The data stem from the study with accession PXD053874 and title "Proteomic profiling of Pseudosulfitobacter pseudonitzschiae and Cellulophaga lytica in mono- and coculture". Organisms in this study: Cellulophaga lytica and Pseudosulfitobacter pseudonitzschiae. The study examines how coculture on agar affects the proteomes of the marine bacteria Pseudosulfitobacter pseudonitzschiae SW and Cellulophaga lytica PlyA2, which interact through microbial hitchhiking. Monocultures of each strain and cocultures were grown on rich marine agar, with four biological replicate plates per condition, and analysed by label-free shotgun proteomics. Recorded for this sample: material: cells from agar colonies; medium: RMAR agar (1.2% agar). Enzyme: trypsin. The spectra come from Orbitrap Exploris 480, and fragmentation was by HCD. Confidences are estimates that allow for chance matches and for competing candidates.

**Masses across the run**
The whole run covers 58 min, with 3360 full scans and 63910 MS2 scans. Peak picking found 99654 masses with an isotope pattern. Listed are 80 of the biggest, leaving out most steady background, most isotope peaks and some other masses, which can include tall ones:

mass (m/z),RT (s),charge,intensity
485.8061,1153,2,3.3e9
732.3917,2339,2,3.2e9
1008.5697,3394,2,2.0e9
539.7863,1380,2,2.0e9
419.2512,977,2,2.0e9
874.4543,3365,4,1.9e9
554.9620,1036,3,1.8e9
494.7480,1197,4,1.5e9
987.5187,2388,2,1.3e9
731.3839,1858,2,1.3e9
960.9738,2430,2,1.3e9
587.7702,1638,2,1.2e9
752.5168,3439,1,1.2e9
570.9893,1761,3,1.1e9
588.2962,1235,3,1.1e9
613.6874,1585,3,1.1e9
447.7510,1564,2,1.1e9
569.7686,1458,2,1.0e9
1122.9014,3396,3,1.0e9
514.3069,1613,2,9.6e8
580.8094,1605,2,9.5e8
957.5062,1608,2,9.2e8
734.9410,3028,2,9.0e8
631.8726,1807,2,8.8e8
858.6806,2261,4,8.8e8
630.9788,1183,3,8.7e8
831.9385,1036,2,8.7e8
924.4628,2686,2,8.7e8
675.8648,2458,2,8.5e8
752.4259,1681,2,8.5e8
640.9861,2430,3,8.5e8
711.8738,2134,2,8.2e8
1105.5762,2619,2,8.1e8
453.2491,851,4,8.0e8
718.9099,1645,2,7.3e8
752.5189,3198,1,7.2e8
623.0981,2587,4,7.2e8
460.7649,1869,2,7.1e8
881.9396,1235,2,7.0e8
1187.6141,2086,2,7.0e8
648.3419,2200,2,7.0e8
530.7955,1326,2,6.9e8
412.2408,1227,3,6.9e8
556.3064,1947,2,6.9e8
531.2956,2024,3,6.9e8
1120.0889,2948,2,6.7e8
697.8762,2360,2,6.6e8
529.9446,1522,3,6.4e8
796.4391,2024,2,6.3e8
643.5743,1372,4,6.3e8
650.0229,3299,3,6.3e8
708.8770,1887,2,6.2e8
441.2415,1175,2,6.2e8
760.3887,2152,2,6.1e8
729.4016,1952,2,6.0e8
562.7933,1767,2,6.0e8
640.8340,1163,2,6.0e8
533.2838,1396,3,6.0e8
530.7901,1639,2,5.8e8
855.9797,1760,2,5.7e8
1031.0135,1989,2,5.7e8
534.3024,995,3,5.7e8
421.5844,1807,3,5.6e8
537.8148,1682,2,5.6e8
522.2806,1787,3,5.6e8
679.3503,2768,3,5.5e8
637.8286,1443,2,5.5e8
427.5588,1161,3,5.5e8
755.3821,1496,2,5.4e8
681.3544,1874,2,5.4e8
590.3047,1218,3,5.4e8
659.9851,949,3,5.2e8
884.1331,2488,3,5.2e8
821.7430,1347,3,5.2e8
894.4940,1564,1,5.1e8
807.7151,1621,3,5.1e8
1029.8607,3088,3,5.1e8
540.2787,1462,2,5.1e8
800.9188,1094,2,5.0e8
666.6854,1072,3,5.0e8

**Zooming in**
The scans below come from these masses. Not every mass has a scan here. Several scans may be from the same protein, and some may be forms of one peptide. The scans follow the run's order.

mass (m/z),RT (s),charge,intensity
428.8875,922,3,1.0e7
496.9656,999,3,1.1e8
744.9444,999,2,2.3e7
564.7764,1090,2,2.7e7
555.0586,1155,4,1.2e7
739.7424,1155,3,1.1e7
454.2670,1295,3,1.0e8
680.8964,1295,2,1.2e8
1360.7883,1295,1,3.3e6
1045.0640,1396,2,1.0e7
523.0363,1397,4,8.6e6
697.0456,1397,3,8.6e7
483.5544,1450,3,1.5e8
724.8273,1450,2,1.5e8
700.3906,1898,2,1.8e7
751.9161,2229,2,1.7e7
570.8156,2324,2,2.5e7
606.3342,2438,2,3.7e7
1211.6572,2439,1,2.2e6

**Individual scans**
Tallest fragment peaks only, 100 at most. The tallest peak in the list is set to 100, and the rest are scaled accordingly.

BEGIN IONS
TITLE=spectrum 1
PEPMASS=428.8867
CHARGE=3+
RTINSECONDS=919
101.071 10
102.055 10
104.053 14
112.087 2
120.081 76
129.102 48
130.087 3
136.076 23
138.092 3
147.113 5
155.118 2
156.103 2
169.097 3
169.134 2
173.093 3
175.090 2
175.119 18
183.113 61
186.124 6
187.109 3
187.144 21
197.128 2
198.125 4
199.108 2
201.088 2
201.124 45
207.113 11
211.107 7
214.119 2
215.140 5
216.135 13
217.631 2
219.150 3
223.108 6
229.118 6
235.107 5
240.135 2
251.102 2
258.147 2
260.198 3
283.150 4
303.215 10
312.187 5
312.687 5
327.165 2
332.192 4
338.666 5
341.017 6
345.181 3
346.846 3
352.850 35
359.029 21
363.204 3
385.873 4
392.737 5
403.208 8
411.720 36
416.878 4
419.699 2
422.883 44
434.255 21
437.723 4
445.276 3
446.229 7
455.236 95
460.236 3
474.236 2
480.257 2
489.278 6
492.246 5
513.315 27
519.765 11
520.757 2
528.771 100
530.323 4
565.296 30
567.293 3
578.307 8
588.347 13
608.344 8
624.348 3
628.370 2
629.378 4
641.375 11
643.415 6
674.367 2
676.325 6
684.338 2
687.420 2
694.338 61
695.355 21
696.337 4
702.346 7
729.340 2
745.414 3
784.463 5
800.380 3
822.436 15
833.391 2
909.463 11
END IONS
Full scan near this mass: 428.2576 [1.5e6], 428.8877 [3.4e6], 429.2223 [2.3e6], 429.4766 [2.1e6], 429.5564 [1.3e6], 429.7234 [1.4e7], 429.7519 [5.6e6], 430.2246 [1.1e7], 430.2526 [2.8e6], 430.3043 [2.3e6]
Fragment assignments:
y1: 175.119
y2: 303.215
y3: 434.255
y3^2: 217.631
y4: 565.296
y4^2: 283.150
y5: 694.338
y6: 822.436
y6^2: 411.720
y7: 909.463
y7^2: 455.236
y8^2: 528.771
y8^3: 352.850
y9^2: 578.307
y9^3: 385.873
b2: 229.118
y5-H2O: 676.325
y5-H2O^2: 338.666
y6-NH3^2: 403.208
y7-H2O^2: 446.229
y8-H2O^2: 519.765
b2-H2O: 211.107
b6-H2O: 702.346
b7-H2O: 833.391
a1: 102.055
a2: 201.124
p-H2O^3: 422.883
internal SK-H2O: 198.125
internal FS-CO: 207.113
internal SK: 216.135
internal FS: 235.107
internal KE-H2O: 240.135
internal KE: 258.147
internal FSK: 363.204
internal FSKE: 492.246
Imm-M: 104.053
Imm-R-NH3: 112.087
Imm-F: 120.081
Putative peptide: EVFSKEMMKR
Certainty: confident, 99%

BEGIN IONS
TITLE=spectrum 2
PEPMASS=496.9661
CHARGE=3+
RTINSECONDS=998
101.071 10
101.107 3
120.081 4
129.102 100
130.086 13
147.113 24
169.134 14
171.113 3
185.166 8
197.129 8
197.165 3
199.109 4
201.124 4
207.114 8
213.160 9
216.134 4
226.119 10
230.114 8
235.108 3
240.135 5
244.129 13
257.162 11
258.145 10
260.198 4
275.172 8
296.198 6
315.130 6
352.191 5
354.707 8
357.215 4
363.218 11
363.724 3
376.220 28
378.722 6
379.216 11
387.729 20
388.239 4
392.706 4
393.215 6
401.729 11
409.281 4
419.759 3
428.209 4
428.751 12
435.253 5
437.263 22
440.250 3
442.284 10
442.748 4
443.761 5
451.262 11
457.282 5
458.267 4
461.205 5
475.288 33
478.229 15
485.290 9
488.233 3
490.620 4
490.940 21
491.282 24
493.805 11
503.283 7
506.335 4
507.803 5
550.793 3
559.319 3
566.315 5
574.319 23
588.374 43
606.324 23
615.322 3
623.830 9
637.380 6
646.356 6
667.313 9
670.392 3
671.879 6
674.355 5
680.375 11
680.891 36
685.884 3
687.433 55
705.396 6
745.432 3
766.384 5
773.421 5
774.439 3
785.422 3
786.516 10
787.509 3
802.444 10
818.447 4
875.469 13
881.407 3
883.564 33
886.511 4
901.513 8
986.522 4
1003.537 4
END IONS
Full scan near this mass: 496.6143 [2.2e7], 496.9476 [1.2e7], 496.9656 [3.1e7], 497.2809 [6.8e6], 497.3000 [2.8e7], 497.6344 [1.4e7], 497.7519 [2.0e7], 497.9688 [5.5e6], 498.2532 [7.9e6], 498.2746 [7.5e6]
Fragment assignments:
y1: 147.113
y2: 275.172
y3: 376.220
y4: 475.288
y5: 588.374
y6: 687.433
y7: 786.516
y8: 883.564
y8^2: 442.284
y9^2: 506.335
y11^2: 637.380
y12^2: 680.891
b2: 216.134
b4: 478.229
b5: 606.324
b6^2: 352.191
b7: 802.444
b7^2: 401.729
b8: 901.513
b8^2: 451.262
b9^2: 507.803
y1-H2O: 129.102
y1-NH3: 130.086
y2-H2O: 257.162
y2-NH3: 258.145
y4-H2O: 457.282
y4-NH3: 458.267
b2-NH3: 199.109
b4-NH3: 461.205
b7-NH3: 785.422
b7-NH3^2: 393.215
b8-NH3^2: 442.748
a1: 101.107
p-NH3^3: 491.282
internal PV-CO: 169.134
internal VI-CO: 185.166
internal PV: 197.129
internal VT: 201.124
internal SF-CO: 207.114
internal VI: 213.160
internal TQ: 230.114
internal SF: 235.108
internal DK: 244.129
internal PVV: 296.198
internal PVVI: 409.281
internal DKPV: 440.250
Imm-Q: 101.071
Imm-F: 120.081
Putative peptide: KSFDKPVVIVTQK
Certainty: confident, 99%
Further peaks fit a co-eluting peptide: KLDKQGMLADQIK, charge 3, m/z 496.61; its peaks: y2 260.198, b3 357.215, y4 503.283, y5 574.319, b6 670.392, y7 818.447, y8 875.469

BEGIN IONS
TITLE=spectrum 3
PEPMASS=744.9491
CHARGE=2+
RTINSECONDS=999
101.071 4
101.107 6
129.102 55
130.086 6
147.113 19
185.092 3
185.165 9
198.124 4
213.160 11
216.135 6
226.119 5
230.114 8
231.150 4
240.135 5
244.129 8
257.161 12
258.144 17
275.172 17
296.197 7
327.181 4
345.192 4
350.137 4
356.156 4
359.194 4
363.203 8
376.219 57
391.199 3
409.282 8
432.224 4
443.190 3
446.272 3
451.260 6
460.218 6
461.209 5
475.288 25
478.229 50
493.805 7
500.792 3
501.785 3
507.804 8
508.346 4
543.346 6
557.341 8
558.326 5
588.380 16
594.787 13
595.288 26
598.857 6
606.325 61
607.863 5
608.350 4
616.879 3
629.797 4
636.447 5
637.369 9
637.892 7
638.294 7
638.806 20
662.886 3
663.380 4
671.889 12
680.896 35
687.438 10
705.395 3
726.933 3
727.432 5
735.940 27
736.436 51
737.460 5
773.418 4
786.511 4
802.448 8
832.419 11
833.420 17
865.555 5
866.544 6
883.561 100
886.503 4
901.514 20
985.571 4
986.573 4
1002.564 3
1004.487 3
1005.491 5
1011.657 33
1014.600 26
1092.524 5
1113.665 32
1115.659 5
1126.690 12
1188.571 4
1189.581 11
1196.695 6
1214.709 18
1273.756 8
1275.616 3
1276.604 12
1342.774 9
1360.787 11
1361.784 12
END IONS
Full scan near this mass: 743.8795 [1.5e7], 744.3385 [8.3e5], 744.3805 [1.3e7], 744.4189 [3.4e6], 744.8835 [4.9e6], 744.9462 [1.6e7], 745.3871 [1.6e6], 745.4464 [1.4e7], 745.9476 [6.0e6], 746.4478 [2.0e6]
The same neutral mass as scan 2, at another charge and at about the same time. Shared peaks include scan 2's y1, y2, y3, y4, y6, y7, y8 and y12^2.
Fragment assignments:
y1: 147.113
y2: 275.172
y3: 376.219
y4: 475.288
y6: 687.438
y7: 786.511
y8: 883.561
y9: 1011.657
y10: 1126.690
y11: 1273.756
y12: 1360.787
y12^2: 680.896
b2: 216.135
b3: 363.203
b4: 478.229
b5: 606.325
b7: 802.448
b8: 901.514
b8^2: 451.260
b9: 1014.600
b9^2: 507.804
b10: 1113.665
b10^2: 557.341
b11: 1214.709
b11^2: 607.863
b12: 1342.774
b12^2: 671.889
y1-H2O: 129.102
y1-NH3: 130.086
y2-H2O: 257.161
y2-NH3: 258.144
y3-NH3: 359.194
y8-H2O: 865.555
y8-NH3: 866.544
b2-H2O: 198.124
b3-H2O: 345.192
b4-H2O: 460.218
b11-H2O: 1196.695
b11-H2O^2: 598.857
b12-H2O^2: 662.886
b12-NH3^2: 663.380
a1: 101.107
p-H2O^2: 735.940
p-NH3^2: 736.436
internal VI-CO: 185.165
internal VI: 213.160
internal TQ: 230.114
internal DK: 244.129
internal PVV: 296.197
internal SFD: 350.137
internal FDK: 391.199
internal PVVI: 409.282
internal PVVIV: 508.346
Imm-Q: 101.071
y12 13C: 1361.784
Putative peptide: KSFDKPVVIVTQK
Certainty: fairly confident, 90%

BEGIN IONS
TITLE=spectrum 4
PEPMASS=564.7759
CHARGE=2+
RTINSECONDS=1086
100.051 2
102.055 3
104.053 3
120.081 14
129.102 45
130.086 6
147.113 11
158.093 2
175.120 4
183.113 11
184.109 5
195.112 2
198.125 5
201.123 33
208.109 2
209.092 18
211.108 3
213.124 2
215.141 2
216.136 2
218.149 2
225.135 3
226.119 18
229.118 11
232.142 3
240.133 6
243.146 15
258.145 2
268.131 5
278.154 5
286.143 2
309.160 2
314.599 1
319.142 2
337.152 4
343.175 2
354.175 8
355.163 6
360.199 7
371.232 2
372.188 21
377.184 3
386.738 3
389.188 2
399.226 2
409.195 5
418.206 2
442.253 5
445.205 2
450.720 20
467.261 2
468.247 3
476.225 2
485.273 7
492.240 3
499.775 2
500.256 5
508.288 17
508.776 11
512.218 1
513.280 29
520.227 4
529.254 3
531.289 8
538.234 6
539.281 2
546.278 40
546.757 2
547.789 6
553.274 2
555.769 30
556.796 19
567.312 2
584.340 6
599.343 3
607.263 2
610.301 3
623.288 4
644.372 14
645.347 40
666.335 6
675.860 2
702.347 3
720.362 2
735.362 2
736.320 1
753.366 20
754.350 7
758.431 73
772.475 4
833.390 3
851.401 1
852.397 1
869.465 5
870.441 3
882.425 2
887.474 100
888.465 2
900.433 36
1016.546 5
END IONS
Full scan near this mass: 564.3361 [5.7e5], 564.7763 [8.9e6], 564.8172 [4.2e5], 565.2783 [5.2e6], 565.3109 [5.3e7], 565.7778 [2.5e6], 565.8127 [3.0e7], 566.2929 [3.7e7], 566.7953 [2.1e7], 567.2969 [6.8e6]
Relative to scan 1, the neutral mass is about 156.10 Da lighter. Shared peaks include that scan's b2. Shifted by that mass: scan 1's y2 to 147.113 (y1 here), y3 to 278.154 (y2 here), y4 to 409.195 (y3 here), y5 to 538.234 (y4 here), y6 to 666.335 (y5 here).
Fragment assignments:
y1: 147.113
y2: 278.154
y3: 409.195
y4: 538.234
y5: 666.335
y6: 753.366
y6^2: 377.184
y7: 900.433
y7^2: 450.720
y8^2: 500.256
b2: 229.118
b6: 720.362
b7: 851.401
y1-H2O: 129.102
y1-NH3: 130.086
y4-H2O: 520.227
y6-H2O: 735.362
y7-H2O: 882.425
b2-H2O: 211.108
b4-H2O: 445.205
b6-H2O: 702.347
b7-H2O: 833.390
a1: 102.055
a2: 201.123
p-H2O^2: 555.769
internal KEM: 389.188
Imm-M: 104.053
Imm-F: 120.081
Putative peptide: EVFSKEMMK
Certainty: confident, 99%
Further peaks fit a co-eluting peptide: NKELVWQGR, charge 2, m/z 565.31; its peaks: y1 175.120, y2 232.142, b2 243.146, y3 360.199, b3 372.188, b4 485.273, y4 546.278, b5 584.340, y5 645.347, y6 758.431, y7 887.474

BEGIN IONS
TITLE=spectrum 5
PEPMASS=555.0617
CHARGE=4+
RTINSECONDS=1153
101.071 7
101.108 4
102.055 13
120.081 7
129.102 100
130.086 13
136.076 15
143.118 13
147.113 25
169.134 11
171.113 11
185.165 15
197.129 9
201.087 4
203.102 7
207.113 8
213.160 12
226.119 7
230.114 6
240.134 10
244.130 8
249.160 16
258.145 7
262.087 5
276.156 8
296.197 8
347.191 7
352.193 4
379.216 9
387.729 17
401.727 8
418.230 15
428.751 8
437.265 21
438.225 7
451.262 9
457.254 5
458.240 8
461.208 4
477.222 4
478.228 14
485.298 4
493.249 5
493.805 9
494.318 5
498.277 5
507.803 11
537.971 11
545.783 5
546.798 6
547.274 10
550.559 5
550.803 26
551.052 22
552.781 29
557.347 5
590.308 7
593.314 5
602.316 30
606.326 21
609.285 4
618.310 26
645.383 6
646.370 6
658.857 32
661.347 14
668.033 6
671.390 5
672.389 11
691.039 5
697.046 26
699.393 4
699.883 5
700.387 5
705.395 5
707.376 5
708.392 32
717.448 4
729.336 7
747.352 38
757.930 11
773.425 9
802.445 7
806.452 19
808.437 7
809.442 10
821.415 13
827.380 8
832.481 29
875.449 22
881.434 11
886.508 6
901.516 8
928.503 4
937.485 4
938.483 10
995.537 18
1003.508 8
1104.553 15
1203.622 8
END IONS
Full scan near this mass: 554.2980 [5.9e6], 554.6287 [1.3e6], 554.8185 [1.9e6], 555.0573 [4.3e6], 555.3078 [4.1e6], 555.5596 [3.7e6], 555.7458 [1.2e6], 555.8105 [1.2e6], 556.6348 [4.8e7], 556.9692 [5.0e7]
Relative to scan 3, this peptide measures about 728.33 Da heavier. Shared peaks include scan 3's b4, b5, b7, b8, b8^2, b9^2 and y1. Shifted by that mass: that scan's y2 to 1003.508 (y9 here), y3 to 1104.553 (y10 here), y4 to 1203.622 (y11 here).
Fragment assignments:
y1: 147.113
y2: 276.156
y3: 347.191
y4: 418.230
y5: 547.274
y6: 618.310
y7: 747.352
y8: 875.449
y8^2: 438.225
y9: 1003.508
y10: 1104.553
y10^2: 552.781
y11: 1203.622
y11^2: 602.316
y12^2: 658.857
y13^2: 708.392
y14^2: 757.930
y15^2: 806.452
y15^3: 537.971
y18^3: 668.033
y19^3: 697.046
b4: 478.228
b5: 606.326
b6^2: 352.193
b7: 802.445
b7^2: 401.727
b8: 901.516
b8^2: 451.262
b9^2: 507.803
b19^3: 691.039
y1-H2O: 129.102
y1-NH3: 130.086
y2-H2O: 258.145
y7-H2O: 729.336
y9-H2O^2: 493.249
y11-H2O^2: 593.314
y13-NH3^2: 699.883
b4-NH3: 461.208
a1: 101.108
p-H2O^4: 550.559
p-NH3^4: 550.803
internal PV-CO: 169.134
internal VI-CO: 185.165
internal PV: 197.129
internal EA: 201.087
internal VI: 213.160
internal TQ: 230.114
internal DK: 244.130
internal PVV: 296.197
Imm-Q: 101.071
Imm-E: 102.055
Imm-F: 120.081
p-NH3^4 13C: 551.052
y13-NH3^2 13C: 700.387
Putative peptide: KSFDKPVVIVTQKEAEAAEK
Certainty: confident, 99%

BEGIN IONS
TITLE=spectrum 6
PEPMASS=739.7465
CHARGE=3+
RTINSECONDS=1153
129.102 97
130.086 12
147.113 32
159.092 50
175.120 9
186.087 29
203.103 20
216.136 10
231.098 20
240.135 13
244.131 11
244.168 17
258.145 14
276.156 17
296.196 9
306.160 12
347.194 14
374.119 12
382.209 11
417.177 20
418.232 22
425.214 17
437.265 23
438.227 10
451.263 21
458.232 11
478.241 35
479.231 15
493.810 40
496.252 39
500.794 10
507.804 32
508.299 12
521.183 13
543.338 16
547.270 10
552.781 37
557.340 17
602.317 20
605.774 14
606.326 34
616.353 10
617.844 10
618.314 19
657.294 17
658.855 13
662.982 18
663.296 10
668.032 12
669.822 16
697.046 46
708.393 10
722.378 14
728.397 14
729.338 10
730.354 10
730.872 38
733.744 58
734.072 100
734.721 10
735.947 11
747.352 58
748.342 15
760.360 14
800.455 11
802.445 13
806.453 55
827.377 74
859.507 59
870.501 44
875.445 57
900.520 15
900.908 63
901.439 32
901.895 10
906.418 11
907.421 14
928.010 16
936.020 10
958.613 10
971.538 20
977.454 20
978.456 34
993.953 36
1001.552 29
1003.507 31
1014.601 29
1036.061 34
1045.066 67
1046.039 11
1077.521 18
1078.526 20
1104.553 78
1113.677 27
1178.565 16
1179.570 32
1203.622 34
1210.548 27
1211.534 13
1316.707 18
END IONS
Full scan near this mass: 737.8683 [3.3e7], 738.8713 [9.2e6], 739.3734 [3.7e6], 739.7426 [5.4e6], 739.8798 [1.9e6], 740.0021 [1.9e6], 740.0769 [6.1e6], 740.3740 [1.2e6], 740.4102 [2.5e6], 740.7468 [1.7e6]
Same neutral mass as scan 5, in a different charge state and at about the same time. The peaks in common include scan 5's y10^2, y11, y11^2, y12^2, y13^2, y15^2, y18^3 and y19^3.
Fragment assignments:
y1: 147.113
y2: 276.156
y3: 347.194
y4: 418.232
y5: 547.270
y6: 618.314
y7: 747.352
y8: 875.445
y8^2: 438.227
y9: 1003.507
y10: 1104.553
y10^2: 552.781
y11: 1203.622
y11^2: 602.317
y12: 1316.707
y12^2: 658.855
y13^2: 708.393
y15^2: 806.453
y16^2: 870.501
y17^2: 928.010
y18^2: 1001.552
y18^3: 668.032
y19^2: 1045.066
y19^3: 697.046
b2: 216.136
b5: 606.326
b7: 802.445
b8^2: 451.263
b9: 1014.601
b9^2: 507.804
b10: 1113.677
b10^2: 557.340
b13^2: 735.947
b14^2: 800.455
b17^2: 936.020
b18^2: 971.538
b19^2: 1036.061
y1-H2O: 129.102
y1-NH3: 130.086
y2-H2O: 258.145
y7-H2O: 729.338
p-H2O^3: 733.744
p-NH3^3: 734.072
internal DK: 244.131
internal PVV: 296.196
Putative peptide: KSFDKPVVIVTQKEAEAAEK
Certainty: confident, 99%

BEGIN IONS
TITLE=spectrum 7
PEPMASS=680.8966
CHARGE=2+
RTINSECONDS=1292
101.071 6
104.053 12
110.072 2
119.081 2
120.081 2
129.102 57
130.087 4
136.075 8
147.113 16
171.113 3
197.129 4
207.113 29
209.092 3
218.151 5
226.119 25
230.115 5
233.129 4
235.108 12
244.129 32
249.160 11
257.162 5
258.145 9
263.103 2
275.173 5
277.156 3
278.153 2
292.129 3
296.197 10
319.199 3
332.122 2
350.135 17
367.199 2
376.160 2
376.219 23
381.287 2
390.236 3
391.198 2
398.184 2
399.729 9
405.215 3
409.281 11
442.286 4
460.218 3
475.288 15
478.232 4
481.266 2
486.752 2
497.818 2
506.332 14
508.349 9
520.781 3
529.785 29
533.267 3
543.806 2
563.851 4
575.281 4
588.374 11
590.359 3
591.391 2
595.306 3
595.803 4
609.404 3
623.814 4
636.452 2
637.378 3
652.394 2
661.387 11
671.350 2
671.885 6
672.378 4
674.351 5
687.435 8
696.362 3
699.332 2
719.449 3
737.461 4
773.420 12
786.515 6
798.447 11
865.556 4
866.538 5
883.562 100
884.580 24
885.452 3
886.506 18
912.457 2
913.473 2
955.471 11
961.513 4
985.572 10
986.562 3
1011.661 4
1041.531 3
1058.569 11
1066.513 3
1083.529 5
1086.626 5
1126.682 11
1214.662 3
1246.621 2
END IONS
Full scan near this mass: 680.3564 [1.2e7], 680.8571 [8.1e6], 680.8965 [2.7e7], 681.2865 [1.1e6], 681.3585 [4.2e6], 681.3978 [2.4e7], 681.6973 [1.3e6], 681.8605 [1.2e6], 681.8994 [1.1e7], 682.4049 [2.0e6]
Against scan 2, this peptide measures about 128.10 Da lighter. The peaks in common include that scan's y4, y5, y6, y7, y8, y8^2, y9^2 and y11^2. Shifted by that mass: that scan's b4 to 350.135 (b3 here), b5 to 478.232 (b4 here), b7 to 674.351 (b6 here), b8 to 773.420 (b7 here).
Fragment assignments:
y1: 147.113
y2: 275.173
y3: 376.219
y4: 475.288
y5: 588.374
y6: 687.435
y7: 786.515
y8: 883.562
y8^2: 442.286
y9: 1011.661
y9^2: 506.332
y10: 1126.682
y10^2: 563.851
y11^2: 637.378
b2: 235.108
b3: 350.135
b4: 478.232
b5: 575.281
b6: 674.351
b7: 773.420
b8: 886.506
b9: 985.572
b10: 1086.626
b10^2: 543.806
b11: 1214.662
y1-H2O: 129.102
y1-NH3: 130.087
y2-H2O: 257.162
y2-NH3: 258.145
y8-H2O: 865.556
y8-NH3: 866.538
y9-NH3^2: 497.818
b3-H2O: 332.122
b4-H2O: 460.218
a2: 207.113
p-H2O^2: 671.885
p-NH3^2: 672.378
internal PV: 197.129
internal TQ: 230.115
internal DK: 244.129
internal FD: 263.103
internal PVV: 296.197
internal FDK: 391.198
internal PVVI: 409.281
internal PVVIV: 508.349
Imm-Q: 101.071
Imm-F: 120.081
Putative peptide: SFDKPVVIVTQK
Certainty: confident, 99%
Further peaks fit a co-eluting peptide: LGMPYHASIATAK, charge 2, m/z 680.36; its peaks: b2 171.113, y2 218.151, y3 319.199, y4 390.236, y7 661.387, b6 699.332, y8 798.447, y9 961.513, y10 1058.569, y12 1246.621

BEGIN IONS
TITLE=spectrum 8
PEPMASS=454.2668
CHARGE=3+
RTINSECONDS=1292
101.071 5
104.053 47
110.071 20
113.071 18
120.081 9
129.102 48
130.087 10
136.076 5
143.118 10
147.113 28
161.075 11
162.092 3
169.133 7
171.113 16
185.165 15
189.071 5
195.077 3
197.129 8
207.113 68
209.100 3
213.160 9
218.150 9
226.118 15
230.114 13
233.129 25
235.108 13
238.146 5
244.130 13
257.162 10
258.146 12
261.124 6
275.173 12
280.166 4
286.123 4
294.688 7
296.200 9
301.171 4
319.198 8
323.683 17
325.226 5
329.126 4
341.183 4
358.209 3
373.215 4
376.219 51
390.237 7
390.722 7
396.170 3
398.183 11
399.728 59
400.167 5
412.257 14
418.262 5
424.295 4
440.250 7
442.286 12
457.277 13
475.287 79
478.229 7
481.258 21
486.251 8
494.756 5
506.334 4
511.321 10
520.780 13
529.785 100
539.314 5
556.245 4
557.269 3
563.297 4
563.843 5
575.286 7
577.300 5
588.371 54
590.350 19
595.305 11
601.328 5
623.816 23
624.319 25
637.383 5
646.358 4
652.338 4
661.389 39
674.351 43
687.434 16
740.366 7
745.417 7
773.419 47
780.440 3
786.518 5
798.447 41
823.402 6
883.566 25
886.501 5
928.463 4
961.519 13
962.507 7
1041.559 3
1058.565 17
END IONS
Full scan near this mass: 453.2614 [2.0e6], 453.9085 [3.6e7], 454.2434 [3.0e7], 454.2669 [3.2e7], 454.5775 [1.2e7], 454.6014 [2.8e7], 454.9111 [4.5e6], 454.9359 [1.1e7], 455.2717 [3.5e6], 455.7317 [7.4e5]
The same neutral mass as scan 7, in a different charge state and at about the same time. Recurring here: scan 7's y5, y6, y7, y8, y8^2, y9^2, y10^2 and y11^2.
Fragment assignments:
y1: 147.113
y2: 275.173
y3: 376.219
y4: 475.287
y4^2: 238.146
y5: 588.371
y5^2: 294.688
y6: 687.434
y7: 786.518
y8: 883.566
y8^2: 442.286
y9^2: 506.334
y10^2: 563.843
y11^2: 637.383
b2: 235.108
b4: 478.229
b5: 575.286
b6: 674.351
b7: 773.419
b8: 886.501
y1-H2O: 129.102
y1-NH3: 130.087
y2-H2O: 257.162
y2-NH3: 258.146
y3-H2O: 358.209
y4-H2O: 457.277
b5-H2O: 557.269
a2: 207.113
a6: 646.358
internal KPV: 325.226
internal DKP: 341.183
internal KPVV: 424.295
internal DKPV: 440.250
Imm-Q: 101.071
Imm-F: 120.081
Putative peptide: SFDKPVVIVTQK
Certainty: confident, 99%
Further peaks fit a co-eluting peptide: LGMPYHASIATAK, charge 3, m/z 453.91; its peaks: b2 171.113, y2 218.150, y3 319.198, y4 390.237, y6 590.350, y7 661.389, y8 798.447, y10 1058.565

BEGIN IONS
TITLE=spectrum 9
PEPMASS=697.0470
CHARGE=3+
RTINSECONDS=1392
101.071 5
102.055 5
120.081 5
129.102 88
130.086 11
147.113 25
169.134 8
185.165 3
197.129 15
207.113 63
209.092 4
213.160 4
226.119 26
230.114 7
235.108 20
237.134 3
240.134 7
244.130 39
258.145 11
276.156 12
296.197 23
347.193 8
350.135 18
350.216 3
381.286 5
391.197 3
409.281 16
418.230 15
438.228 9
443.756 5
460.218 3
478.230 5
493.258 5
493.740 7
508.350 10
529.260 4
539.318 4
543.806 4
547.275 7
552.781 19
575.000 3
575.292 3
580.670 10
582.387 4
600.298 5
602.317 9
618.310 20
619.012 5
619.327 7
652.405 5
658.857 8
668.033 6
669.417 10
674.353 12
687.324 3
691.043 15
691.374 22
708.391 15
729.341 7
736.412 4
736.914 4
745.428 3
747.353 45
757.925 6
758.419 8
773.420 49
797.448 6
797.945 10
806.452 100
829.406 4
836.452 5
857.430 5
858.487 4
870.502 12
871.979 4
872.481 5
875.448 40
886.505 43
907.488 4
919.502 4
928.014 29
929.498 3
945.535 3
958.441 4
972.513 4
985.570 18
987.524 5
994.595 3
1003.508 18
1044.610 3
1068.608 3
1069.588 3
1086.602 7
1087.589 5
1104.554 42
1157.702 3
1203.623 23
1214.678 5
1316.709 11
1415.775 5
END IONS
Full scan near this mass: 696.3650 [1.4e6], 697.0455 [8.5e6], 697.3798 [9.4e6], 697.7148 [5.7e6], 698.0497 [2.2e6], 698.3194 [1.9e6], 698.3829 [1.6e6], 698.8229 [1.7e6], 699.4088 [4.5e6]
Compared with scan 6, this peptide measures about 128.10 Da lighter. Recurring here: scan 6's y11^2, y12, y12^2, y13^2, y15^2, y16^2, y17^2 and y18^3. Moved by the same mass, divided by the ion's charge: scan 6's b5 to 478.230 (b4 here), b7 to 674.353 (b6 here), b9 to 886.505 (b8 here), b9^2 to 443.756 (b8^2 here), b10 to 985.570 (b9 here).
Fragment assignments:
y1: 147.113
y2: 276.156
y3: 347.193
y4: 418.230
y5: 547.275
y6: 618.310
y7: 747.353
y8: 875.448
y8^2: 438.228
y9: 1003.508
y10: 1104.554
y10^2: 552.781
y11: 1203.623
y11^2: 602.317
y12: 1316.709
y12^2: 658.857
y13: 1415.775
y13^2: 708.391
y14^2: 757.925
y15^2: 806.452
y16^2: 870.502
y16^3: 580.670
y17^2: 928.014
y17^3: 619.012
y18^3: 668.033
b2: 235.108
b3: 350.135
b4: 478.230
b6: 674.353
b7: 773.420
b8: 886.505
b8^2: 443.756
b9: 985.570
b11: 1214.678
b13^2: 736.412
b15^2: 836.452
b17^2: 907.488
y1-H2O: 129.102
y1-NH3: 130.086
y2-H2O: 258.145
y5-H2O: 529.260
y6-H2O: 600.298
y7-H2O: 729.341
y8-H2O: 857.430
y9-NH3^2: 493.740
y15-H2O^2: 797.448
y15-NH3^2: 797.945
y17-NH3^2: 919.502
b4-H2O: 460.218
b10-H2O: 1068.608
b10-NH3: 1069.588
a2: 207.113
a7: 745.428
p-H2O^3: 691.043
p-NH3^3: 691.374
internal PV-CO: 169.134
internal VI-CO: 185.165
internal PV: 197.129
internal VI: 213.160
internal TQ: 230.114
internal DK: 244.130
internal PVV: 296.197
internal FDK: 391.197
internal PVVI: 409.281
internal PVVIV: 508.350
Imm-Q: 101.071
Imm-E: 102.055
Imm-F: 120.081
b13^2 13C: 736.914
Putative peptide: SFDKPVVIVTQKEAEAAEK
Certainty: confident, 99%

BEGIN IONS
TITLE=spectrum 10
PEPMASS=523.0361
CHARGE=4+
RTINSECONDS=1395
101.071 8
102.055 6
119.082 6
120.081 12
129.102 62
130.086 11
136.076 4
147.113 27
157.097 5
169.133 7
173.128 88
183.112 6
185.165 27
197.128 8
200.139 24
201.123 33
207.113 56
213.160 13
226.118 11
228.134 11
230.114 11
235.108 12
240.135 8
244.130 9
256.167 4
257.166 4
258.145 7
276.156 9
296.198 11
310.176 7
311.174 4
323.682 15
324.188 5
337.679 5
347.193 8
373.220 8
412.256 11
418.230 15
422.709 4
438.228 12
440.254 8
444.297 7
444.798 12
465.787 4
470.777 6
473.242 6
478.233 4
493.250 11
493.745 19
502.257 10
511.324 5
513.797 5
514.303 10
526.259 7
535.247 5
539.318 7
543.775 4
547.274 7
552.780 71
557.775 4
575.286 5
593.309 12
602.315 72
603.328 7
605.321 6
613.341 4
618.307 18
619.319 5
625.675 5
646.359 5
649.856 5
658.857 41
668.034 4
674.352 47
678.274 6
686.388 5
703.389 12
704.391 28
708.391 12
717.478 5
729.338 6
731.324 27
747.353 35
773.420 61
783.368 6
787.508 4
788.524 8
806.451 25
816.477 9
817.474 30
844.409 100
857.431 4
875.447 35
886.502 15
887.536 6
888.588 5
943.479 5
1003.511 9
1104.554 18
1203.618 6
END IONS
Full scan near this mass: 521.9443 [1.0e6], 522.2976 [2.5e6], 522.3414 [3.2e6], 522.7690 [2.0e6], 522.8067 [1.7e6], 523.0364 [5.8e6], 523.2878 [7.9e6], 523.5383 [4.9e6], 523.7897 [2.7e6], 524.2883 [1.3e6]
The same neutral mass as scan 9, in a different charge state and at about the same time. Shared peaks include scan 9's y10, y10^2, y11, y11^2, y12^2, y13^2, y15^2 and y18^3.
Fragment assignments:
y1: 147.113
y2: 276.156
y3: 347.193
y4: 418.230
y5: 547.274
y6: 618.307
y7: 747.353
y8: 875.447
y8^2: 438.228
y9: 1003.511
y9^2: 502.257
y10: 1104.554
y10^2: 552.780
y11: 1203.618
y11^2: 602.315
y12^2: 658.857
y13^2: 708.391
y15^2: 806.451
y18^3: 668.034
b2: 235.108
b4: 478.233
b5: 575.286
b6: 674.352
b6^2: 337.679
b7: 773.420
b8: 886.502
y1-H2O: 129.102
y1-NH3: 130.086
y2-H2O: 258.145
y7-H2O: 729.338
y8-H2O: 857.431
y9-H2O^2: 493.250
y9-NH3^2: 493.745
y10-H2O^2: 543.775
y11-H2O^2: 593.309
y12-H2O^2: 649.856
a2: 207.113
a6: 646.359
internal PV-CO: 169.133
internal VT-CO: 173.128
internal VT-H2O: 183.112
internal VI-CO: 185.165
internal PV: 197.128
internal VT: 201.123
internal VI: 213.160
internal TQ: 230.114
internal DK: 244.130
internal PVV: 296.198
internal DKPV: 440.254
Imm-Q: 101.071
Imm-E: 102.055
Imm-F: 120.081
Putative peptide: SFDKPVVIVTQKEAEAAEK
Certainty: confident, 99%

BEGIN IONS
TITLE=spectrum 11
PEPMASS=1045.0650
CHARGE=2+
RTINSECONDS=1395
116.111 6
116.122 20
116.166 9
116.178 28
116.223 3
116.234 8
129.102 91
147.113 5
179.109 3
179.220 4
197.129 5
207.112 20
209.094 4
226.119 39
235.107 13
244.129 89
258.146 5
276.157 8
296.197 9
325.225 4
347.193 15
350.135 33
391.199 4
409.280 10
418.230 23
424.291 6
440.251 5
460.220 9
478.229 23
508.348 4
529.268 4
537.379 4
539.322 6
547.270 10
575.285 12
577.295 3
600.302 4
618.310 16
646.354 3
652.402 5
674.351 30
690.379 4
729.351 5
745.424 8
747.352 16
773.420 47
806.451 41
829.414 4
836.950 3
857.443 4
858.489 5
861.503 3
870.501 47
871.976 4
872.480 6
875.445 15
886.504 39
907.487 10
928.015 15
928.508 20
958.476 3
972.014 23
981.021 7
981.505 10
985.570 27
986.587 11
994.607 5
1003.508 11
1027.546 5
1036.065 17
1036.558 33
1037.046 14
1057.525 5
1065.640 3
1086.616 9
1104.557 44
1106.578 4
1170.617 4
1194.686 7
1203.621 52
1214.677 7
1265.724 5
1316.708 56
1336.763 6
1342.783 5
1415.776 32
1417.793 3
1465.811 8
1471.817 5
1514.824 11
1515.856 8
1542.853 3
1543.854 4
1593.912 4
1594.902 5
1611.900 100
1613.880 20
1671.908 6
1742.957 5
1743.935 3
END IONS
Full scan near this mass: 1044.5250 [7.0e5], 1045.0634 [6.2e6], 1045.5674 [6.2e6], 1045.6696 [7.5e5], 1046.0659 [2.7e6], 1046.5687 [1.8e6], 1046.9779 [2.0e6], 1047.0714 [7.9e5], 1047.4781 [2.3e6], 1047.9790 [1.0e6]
Same neutral mass as scan 10, at another charge and at about the same time. Shared peaks include scan 10's y5, y6, y7, y8, y9, y10, y11 and y15^2.
Fragment assignments:
y1: 147.113
y2: 276.157
y3: 347.193
y4: 418.230
y5: 547.270
y6: 618.310
y7: 747.352
y8: 875.445
y9: 1003.508
y10: 1104.557
y11: 1203.621
y12: 1316.708
y13: 1415.776
y15: 1611.900
y15^2: 806.451
y16^2: 870.501
y17^2: 928.015
b2: 235.107
b3: 350.135
b4: 478.229
b5: 575.285
b6: 674.351
b7: 773.420
b8: 886.504
b9: 985.570
b10: 1086.616
b11: 1214.677
b12: 1342.783
b13: 1471.817
b14: 1542.853
b15: 1671.908
b16^2: 871.976
b17^2: 907.487
b18^2: 972.014
y1-H2O: 129.102
y2-H2O: 258.146
y5-H2O: 529.268
y6-H2O: 600.302
y7-H2O: 729.351
y8-H2O: 857.443
y16-H2O^2: 861.503
b4-H2O: 460.220
a2: 207.112
a6: 646.354
a7: 745.424
p-H2O^2: 1036.065
p-NH3^2: 1036.558
internal PV: 197.129
internal DK: 244.129
internal PVV: 296.197
internal KPV: 325.225
internal FDK: 391.199
internal PVVI: 409.280
internal KPVV: 424.291
internal DKPV: 440.251
internal PVVIV: 508.348
b16^2 13C: 872.480
b14 13C: 1543.854
Putative peptide: SFDKPVVIVTQKEAEAAEK
Certainty: confident, 99%

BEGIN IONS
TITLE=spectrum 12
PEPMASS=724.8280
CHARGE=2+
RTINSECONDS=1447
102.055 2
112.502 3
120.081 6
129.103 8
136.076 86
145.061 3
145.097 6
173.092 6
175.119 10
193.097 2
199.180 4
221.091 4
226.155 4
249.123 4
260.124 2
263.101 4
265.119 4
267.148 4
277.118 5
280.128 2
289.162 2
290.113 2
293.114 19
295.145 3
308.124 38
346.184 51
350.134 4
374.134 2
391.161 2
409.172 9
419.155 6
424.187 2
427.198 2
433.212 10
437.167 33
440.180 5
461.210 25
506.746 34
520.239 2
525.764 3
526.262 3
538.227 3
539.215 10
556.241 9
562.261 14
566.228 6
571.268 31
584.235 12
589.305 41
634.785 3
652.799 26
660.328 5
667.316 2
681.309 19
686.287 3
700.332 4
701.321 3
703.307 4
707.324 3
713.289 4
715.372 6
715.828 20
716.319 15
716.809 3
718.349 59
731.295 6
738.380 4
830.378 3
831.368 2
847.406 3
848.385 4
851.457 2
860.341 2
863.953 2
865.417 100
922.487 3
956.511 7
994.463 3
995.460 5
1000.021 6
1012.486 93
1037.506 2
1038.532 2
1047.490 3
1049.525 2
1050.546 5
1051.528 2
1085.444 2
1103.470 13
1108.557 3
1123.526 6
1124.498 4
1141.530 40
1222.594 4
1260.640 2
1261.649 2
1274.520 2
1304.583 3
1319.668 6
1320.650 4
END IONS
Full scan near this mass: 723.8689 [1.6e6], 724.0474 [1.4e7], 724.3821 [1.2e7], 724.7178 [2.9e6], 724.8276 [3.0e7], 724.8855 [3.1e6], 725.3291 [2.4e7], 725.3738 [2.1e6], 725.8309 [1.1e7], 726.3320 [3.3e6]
Fragment assignments:
y1: 175.119
y2: 289.162
y3: 346.184
y4: 461.210
y5: 589.305
y6: 718.349
y7: 865.417
y7^2: 433.212
y8: 1012.486
y8^2: 506.746
y9: 1141.530
y9^2: 571.268
y10: 1304.583
y10^2: 652.799
y11^2: 681.309
b2: 145.061
b3: 308.124
b4: 437.167
b5: 584.235
b7: 860.341
b9: 1103.470
y6-H2O: 700.332
y6-NH3: 701.321
y7-H2O: 847.406
y7-NH3: 848.385
y8-NH3: 995.460
y9-H2O: 1123.526
y9-NH3: 1124.498
y9-H2O^2: 562.261
b3-H2O: 290.113
b4-H2O: 419.155
b5-H2O: 566.228
b6-H2O: 713.289
a3: 280.128
a4: 409.172
a5: 556.241
p-H2O^2: 715.828
p-NH3^2: 716.319
internal GY-CO: 193.097
internal GY: 221.091
internal EF-CO: 249.123
internal YE-CO: 265.119
internal FF-CO: 267.148
internal EF: 277.118
internal YE: 293.114
internal FF: 295.145
internal GYE: 350.134
internal EFF: 424.187
internal YEF: 440.180
internal FEKD: 520.239
Imm-E: 102.055
Imm-F: 120.081
Imm-Y: 136.076
Putative peptide: SGYEFFEKDGNR
Certainty: confident, 99%

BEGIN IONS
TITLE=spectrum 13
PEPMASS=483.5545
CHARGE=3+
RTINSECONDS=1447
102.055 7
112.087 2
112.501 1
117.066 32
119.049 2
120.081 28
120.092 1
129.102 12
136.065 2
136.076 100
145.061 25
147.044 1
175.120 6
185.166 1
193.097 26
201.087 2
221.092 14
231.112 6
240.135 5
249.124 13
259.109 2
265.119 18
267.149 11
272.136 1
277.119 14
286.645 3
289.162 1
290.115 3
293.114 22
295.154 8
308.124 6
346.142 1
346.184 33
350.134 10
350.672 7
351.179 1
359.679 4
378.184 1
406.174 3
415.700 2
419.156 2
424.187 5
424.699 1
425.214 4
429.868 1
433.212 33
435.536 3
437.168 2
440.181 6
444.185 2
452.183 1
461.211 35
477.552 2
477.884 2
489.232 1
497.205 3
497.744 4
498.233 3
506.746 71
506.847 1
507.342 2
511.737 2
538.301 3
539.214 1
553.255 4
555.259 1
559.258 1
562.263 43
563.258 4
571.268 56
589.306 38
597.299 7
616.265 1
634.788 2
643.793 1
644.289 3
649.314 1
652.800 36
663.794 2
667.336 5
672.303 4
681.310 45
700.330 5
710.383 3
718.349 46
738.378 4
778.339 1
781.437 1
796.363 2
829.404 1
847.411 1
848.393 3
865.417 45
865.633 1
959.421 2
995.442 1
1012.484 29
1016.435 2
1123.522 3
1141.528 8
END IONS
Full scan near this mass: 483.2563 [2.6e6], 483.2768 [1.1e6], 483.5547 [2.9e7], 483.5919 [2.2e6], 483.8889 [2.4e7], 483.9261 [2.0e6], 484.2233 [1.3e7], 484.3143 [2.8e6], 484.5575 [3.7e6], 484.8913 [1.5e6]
Same neutral mass as scan 12, in a different charge state and at about the same time. Shared peaks include that scan's y7, y7^2, y8, y8^2, y9, y9^2, y10^2 and y11^2.
Fragment assignments:
y1: 175.120
y2: 289.162
y3: 346.184
y4: 461.211
y4^2: 231.112
y5: 589.306
y5^2: 295.154
y6: 718.349
y6^2: 359.679
y7: 865.417
y7^2: 433.212
y8: 1012.484
y8^2: 506.746
y9: 1141.528
y9^2: 571.268
y10^2: 652.800
y10^3: 435.536
y11^2: 681.310
b2: 145.061
b3: 308.124
b4: 437.168
y2-NH3: 272.136
y4-NH3: 444.185
y5-NH3^2: 286.645
y6-H2O^2: 350.672
y7-H2O: 847.411
y7-NH3: 848.393
y7-NH3^2: 424.699
y8-H2O^2: 497.744
y8-NH3^2: 498.233
y9-H2O: 1123.522
y9-H2O^2: 562.263
y10-H2O^2: 643.793
y10-NH3^2: 644.289
y11-H2O^2: 672.303
b3-H2O: 290.115
b4-H2O: 419.156
a2: 117.066
p-H2O^3: 477.552
internal GY-CO: 193.097
internal GY: 221.092
internal EF-CO: 249.124
internal EF-H2O: 259.109
internal YE-CO: 265.119
internal EF: 277.119
internal YE: 293.114
internal GYE: 350.134
internal EFF-H2O: 406.174
internal EFF: 424.187
internal YEF: 440.181
internal GYEF: 497.205
Imm-E: 102.055
Imm-R-NH3: 112.087
Imm-F: 120.081
Imm-Y: 136.076
p-H2O^3 13C: 477.884
Putative peptide: SGYEFFEKDGNR
Certainty: confident, 99%

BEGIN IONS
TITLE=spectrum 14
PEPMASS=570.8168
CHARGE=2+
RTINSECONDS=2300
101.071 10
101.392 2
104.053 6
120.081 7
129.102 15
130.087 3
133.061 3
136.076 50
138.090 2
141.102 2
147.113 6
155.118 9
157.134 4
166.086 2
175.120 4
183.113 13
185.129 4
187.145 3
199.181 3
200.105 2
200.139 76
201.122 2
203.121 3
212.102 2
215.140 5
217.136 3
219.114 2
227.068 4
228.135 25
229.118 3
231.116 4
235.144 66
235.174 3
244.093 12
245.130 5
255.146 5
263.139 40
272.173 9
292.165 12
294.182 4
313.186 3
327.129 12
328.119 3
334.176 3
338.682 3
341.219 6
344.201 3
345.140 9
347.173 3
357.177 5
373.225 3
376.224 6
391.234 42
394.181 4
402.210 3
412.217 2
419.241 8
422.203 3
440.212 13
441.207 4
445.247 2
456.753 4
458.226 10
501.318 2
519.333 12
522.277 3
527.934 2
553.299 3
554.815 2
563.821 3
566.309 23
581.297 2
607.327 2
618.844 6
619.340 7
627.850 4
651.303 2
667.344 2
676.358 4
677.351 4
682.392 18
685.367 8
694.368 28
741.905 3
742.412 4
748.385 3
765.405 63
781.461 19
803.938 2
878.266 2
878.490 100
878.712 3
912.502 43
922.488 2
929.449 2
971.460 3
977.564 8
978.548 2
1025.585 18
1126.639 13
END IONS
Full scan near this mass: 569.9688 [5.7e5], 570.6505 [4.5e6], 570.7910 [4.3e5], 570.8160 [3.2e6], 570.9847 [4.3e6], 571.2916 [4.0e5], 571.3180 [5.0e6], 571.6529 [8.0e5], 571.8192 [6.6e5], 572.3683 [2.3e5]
Fragment assignments:
y1: 175.120
y2: 272.173
y3: 419.241
y4: 566.309
y5: 694.368
y6: 765.405
y7: 878.490
y8: 977.564
b2: 263.139
b3: 376.224
y2-NH3: 255.146
y3-NH3: 402.210
y6-NH3: 748.385
b2-H2O: 245.130
a2: 235.144
internal IA-CO: 157.134
internal IA: 185.129
internal AQ: 200.105
internal IAQ: 313.186
internal AQF: 347.173
Imm-Q: 101.071
Imm-F: 120.081
Imm-Y: 136.076
Putative peptide: YVIAQFFPR
Certainty: confident, 99%

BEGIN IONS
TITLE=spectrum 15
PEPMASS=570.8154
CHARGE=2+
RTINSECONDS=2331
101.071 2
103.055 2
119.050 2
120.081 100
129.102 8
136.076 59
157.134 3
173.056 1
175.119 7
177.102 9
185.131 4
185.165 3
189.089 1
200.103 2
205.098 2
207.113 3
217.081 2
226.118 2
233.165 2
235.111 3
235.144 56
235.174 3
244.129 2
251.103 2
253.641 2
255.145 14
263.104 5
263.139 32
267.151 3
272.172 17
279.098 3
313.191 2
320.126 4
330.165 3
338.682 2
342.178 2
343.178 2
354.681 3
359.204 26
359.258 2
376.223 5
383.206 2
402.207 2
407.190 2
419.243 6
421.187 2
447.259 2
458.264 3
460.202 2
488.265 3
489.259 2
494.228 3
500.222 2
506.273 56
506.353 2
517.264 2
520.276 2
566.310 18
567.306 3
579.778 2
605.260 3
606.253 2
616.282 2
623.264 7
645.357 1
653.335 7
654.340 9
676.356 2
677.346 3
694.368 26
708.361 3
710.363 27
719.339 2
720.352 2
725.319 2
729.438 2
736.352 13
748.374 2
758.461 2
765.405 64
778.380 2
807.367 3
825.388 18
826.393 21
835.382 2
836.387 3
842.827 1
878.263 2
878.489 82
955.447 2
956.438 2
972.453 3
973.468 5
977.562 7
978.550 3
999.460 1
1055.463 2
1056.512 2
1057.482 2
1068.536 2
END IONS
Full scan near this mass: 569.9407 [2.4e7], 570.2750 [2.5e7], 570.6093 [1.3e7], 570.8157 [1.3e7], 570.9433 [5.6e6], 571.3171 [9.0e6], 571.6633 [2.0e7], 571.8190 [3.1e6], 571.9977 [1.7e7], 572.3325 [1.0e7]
Same precursor as scan 14. Recurring here: scan 14's y1, y2, y3, y4, y5, y6, y7 and y8.
Fragment assignments:
y1: 175.119
y2: 272.172
y3: 419.243
y4: 566.310
y5: 694.368
y6: 765.405
y6^2: 383.206
y7: 878.489
y8: 977.562
b2: 263.139
b3: 376.223
b4: 447.259
y2-NH3: 255.145
y5-NH3: 677.346
y6-NH3: 748.374
a2: 235.144
internal IA-CO: 157.134
internal IA: 185.131
internal AQ: 200.103
Imm-Q: 101.071
Imm-F: 120.081
Imm-Y: 136.076
Putative peptide: YVIAQFFPR
Certainty: confident, 99%

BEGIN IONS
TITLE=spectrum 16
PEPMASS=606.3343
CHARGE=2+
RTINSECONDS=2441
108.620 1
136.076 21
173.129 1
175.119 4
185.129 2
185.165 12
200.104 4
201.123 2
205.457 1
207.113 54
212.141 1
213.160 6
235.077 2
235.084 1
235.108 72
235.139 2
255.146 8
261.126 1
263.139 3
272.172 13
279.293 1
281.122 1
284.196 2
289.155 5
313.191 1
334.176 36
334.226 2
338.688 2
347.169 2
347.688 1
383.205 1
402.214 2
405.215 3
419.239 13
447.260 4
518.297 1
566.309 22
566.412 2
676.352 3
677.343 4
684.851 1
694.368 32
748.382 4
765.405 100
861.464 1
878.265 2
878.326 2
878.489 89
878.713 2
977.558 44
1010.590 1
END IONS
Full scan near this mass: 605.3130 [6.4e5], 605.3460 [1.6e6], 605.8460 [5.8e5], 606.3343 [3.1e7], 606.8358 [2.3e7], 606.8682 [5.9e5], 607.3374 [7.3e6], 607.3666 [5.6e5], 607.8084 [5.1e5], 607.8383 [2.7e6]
Compared with scan 14, this peptide measures about 71.04 Da heavier. Shared peaks include scan 14's y1, y2, y3, y4, y5, y6, y7 and y8. Shifted by that mass: that scan's b2 to 334.176 (b3 here), b3 to 447.260 (b4 here).
Fragment assignments:
y1: 175.119
y2: 272.172
y3: 419.239
y4: 566.309
y5: 694.368
y5^2: 347.688
y6: 765.405
y6^2: 383.205
y7: 878.489
y8: 977.558
b2: 235.108
b3: 334.176
b4: 447.260
b5: 518.297
y2-NH3: 255.146
y3-NH3: 402.214
y5-NH3: 677.343
y6-NH3: 748.382
y7-NH3: 861.464
a2: 207.113
internal IA: 185.129
internal VI-CO: 185.165
internal AQ: 200.104
internal VI: 213.160
internal YV: 263.139
internal VIA: 284.196
internal AQF: 347.169
Imm-Y: 136.076
Putative peptide: AYVIAQFFPR
Certainty: confident, 99%

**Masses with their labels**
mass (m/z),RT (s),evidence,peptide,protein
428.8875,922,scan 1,EVFSKEMMKR,Putative aminopeptidase (F0RAP3)
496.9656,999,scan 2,KSFDKPVVIVTQK,Putative aminopeptidase (F0RAP3)
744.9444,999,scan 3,KSFDKPVVIVTQK,Putative aminopeptidase (F0RAP3)
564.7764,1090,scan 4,EVFSKEMMK,Putative aminopeptidase (F0RAP3)
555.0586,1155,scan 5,KSFDKPVVIVTQKEAEAAEK,Putative aminopeptidase (F0RAP3)
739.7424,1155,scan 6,KSFDKPVVIVTQKEAEAAEK,Putative aminopeptidase (F0RAP3)
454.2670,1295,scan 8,SFDKPVVIVTQK,Putative aminopeptidase (F0RAP3)
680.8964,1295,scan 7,SFDKPVVIVTQK,Putative aminopeptidase (F0RAP3)
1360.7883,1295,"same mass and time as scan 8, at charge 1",SFDKPVVIVTQK,Putative aminopeptidase (F0RAP3)
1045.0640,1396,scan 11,SFDKPVVIVTQKEAEAAEK,Putative aminopeptidase (F0RAP3)
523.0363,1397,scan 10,SFDKPVVIVTQKEAEAAEK,Putative aminopeptidase (F0RAP3)
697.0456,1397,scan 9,SFDKPVVIVTQKEAEAAEK,Putative aminopeptidase (F0RAP3)
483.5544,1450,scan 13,SGYEFFEKDGNR,Putative aminopeptidase (F0RAP3)
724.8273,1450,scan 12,SGYEFFEKDGNR,Putative aminopeptidase (F0RAP3)
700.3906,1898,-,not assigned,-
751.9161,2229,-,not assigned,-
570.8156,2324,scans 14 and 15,YVIAQFFPR,Putative aminopeptidase (F0RAP3)
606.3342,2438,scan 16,AYVIAQFFPR,Putative aminopeptidase (F0RAP3)
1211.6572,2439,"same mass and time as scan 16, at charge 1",AYVIAQFFPR,Putative aminopeptidase (F0RAP3)

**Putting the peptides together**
- Scans 1, 2, 3, 4, 5, 6, 7, 8, 9, 10, 11, 12, 13, 14, 15 and 16: 9 peptides of Putative aminopeptidase (Celly_0601, F0RAP3). These scans cover residues 203-224, 275-284 and 290-309 of its 769 residues.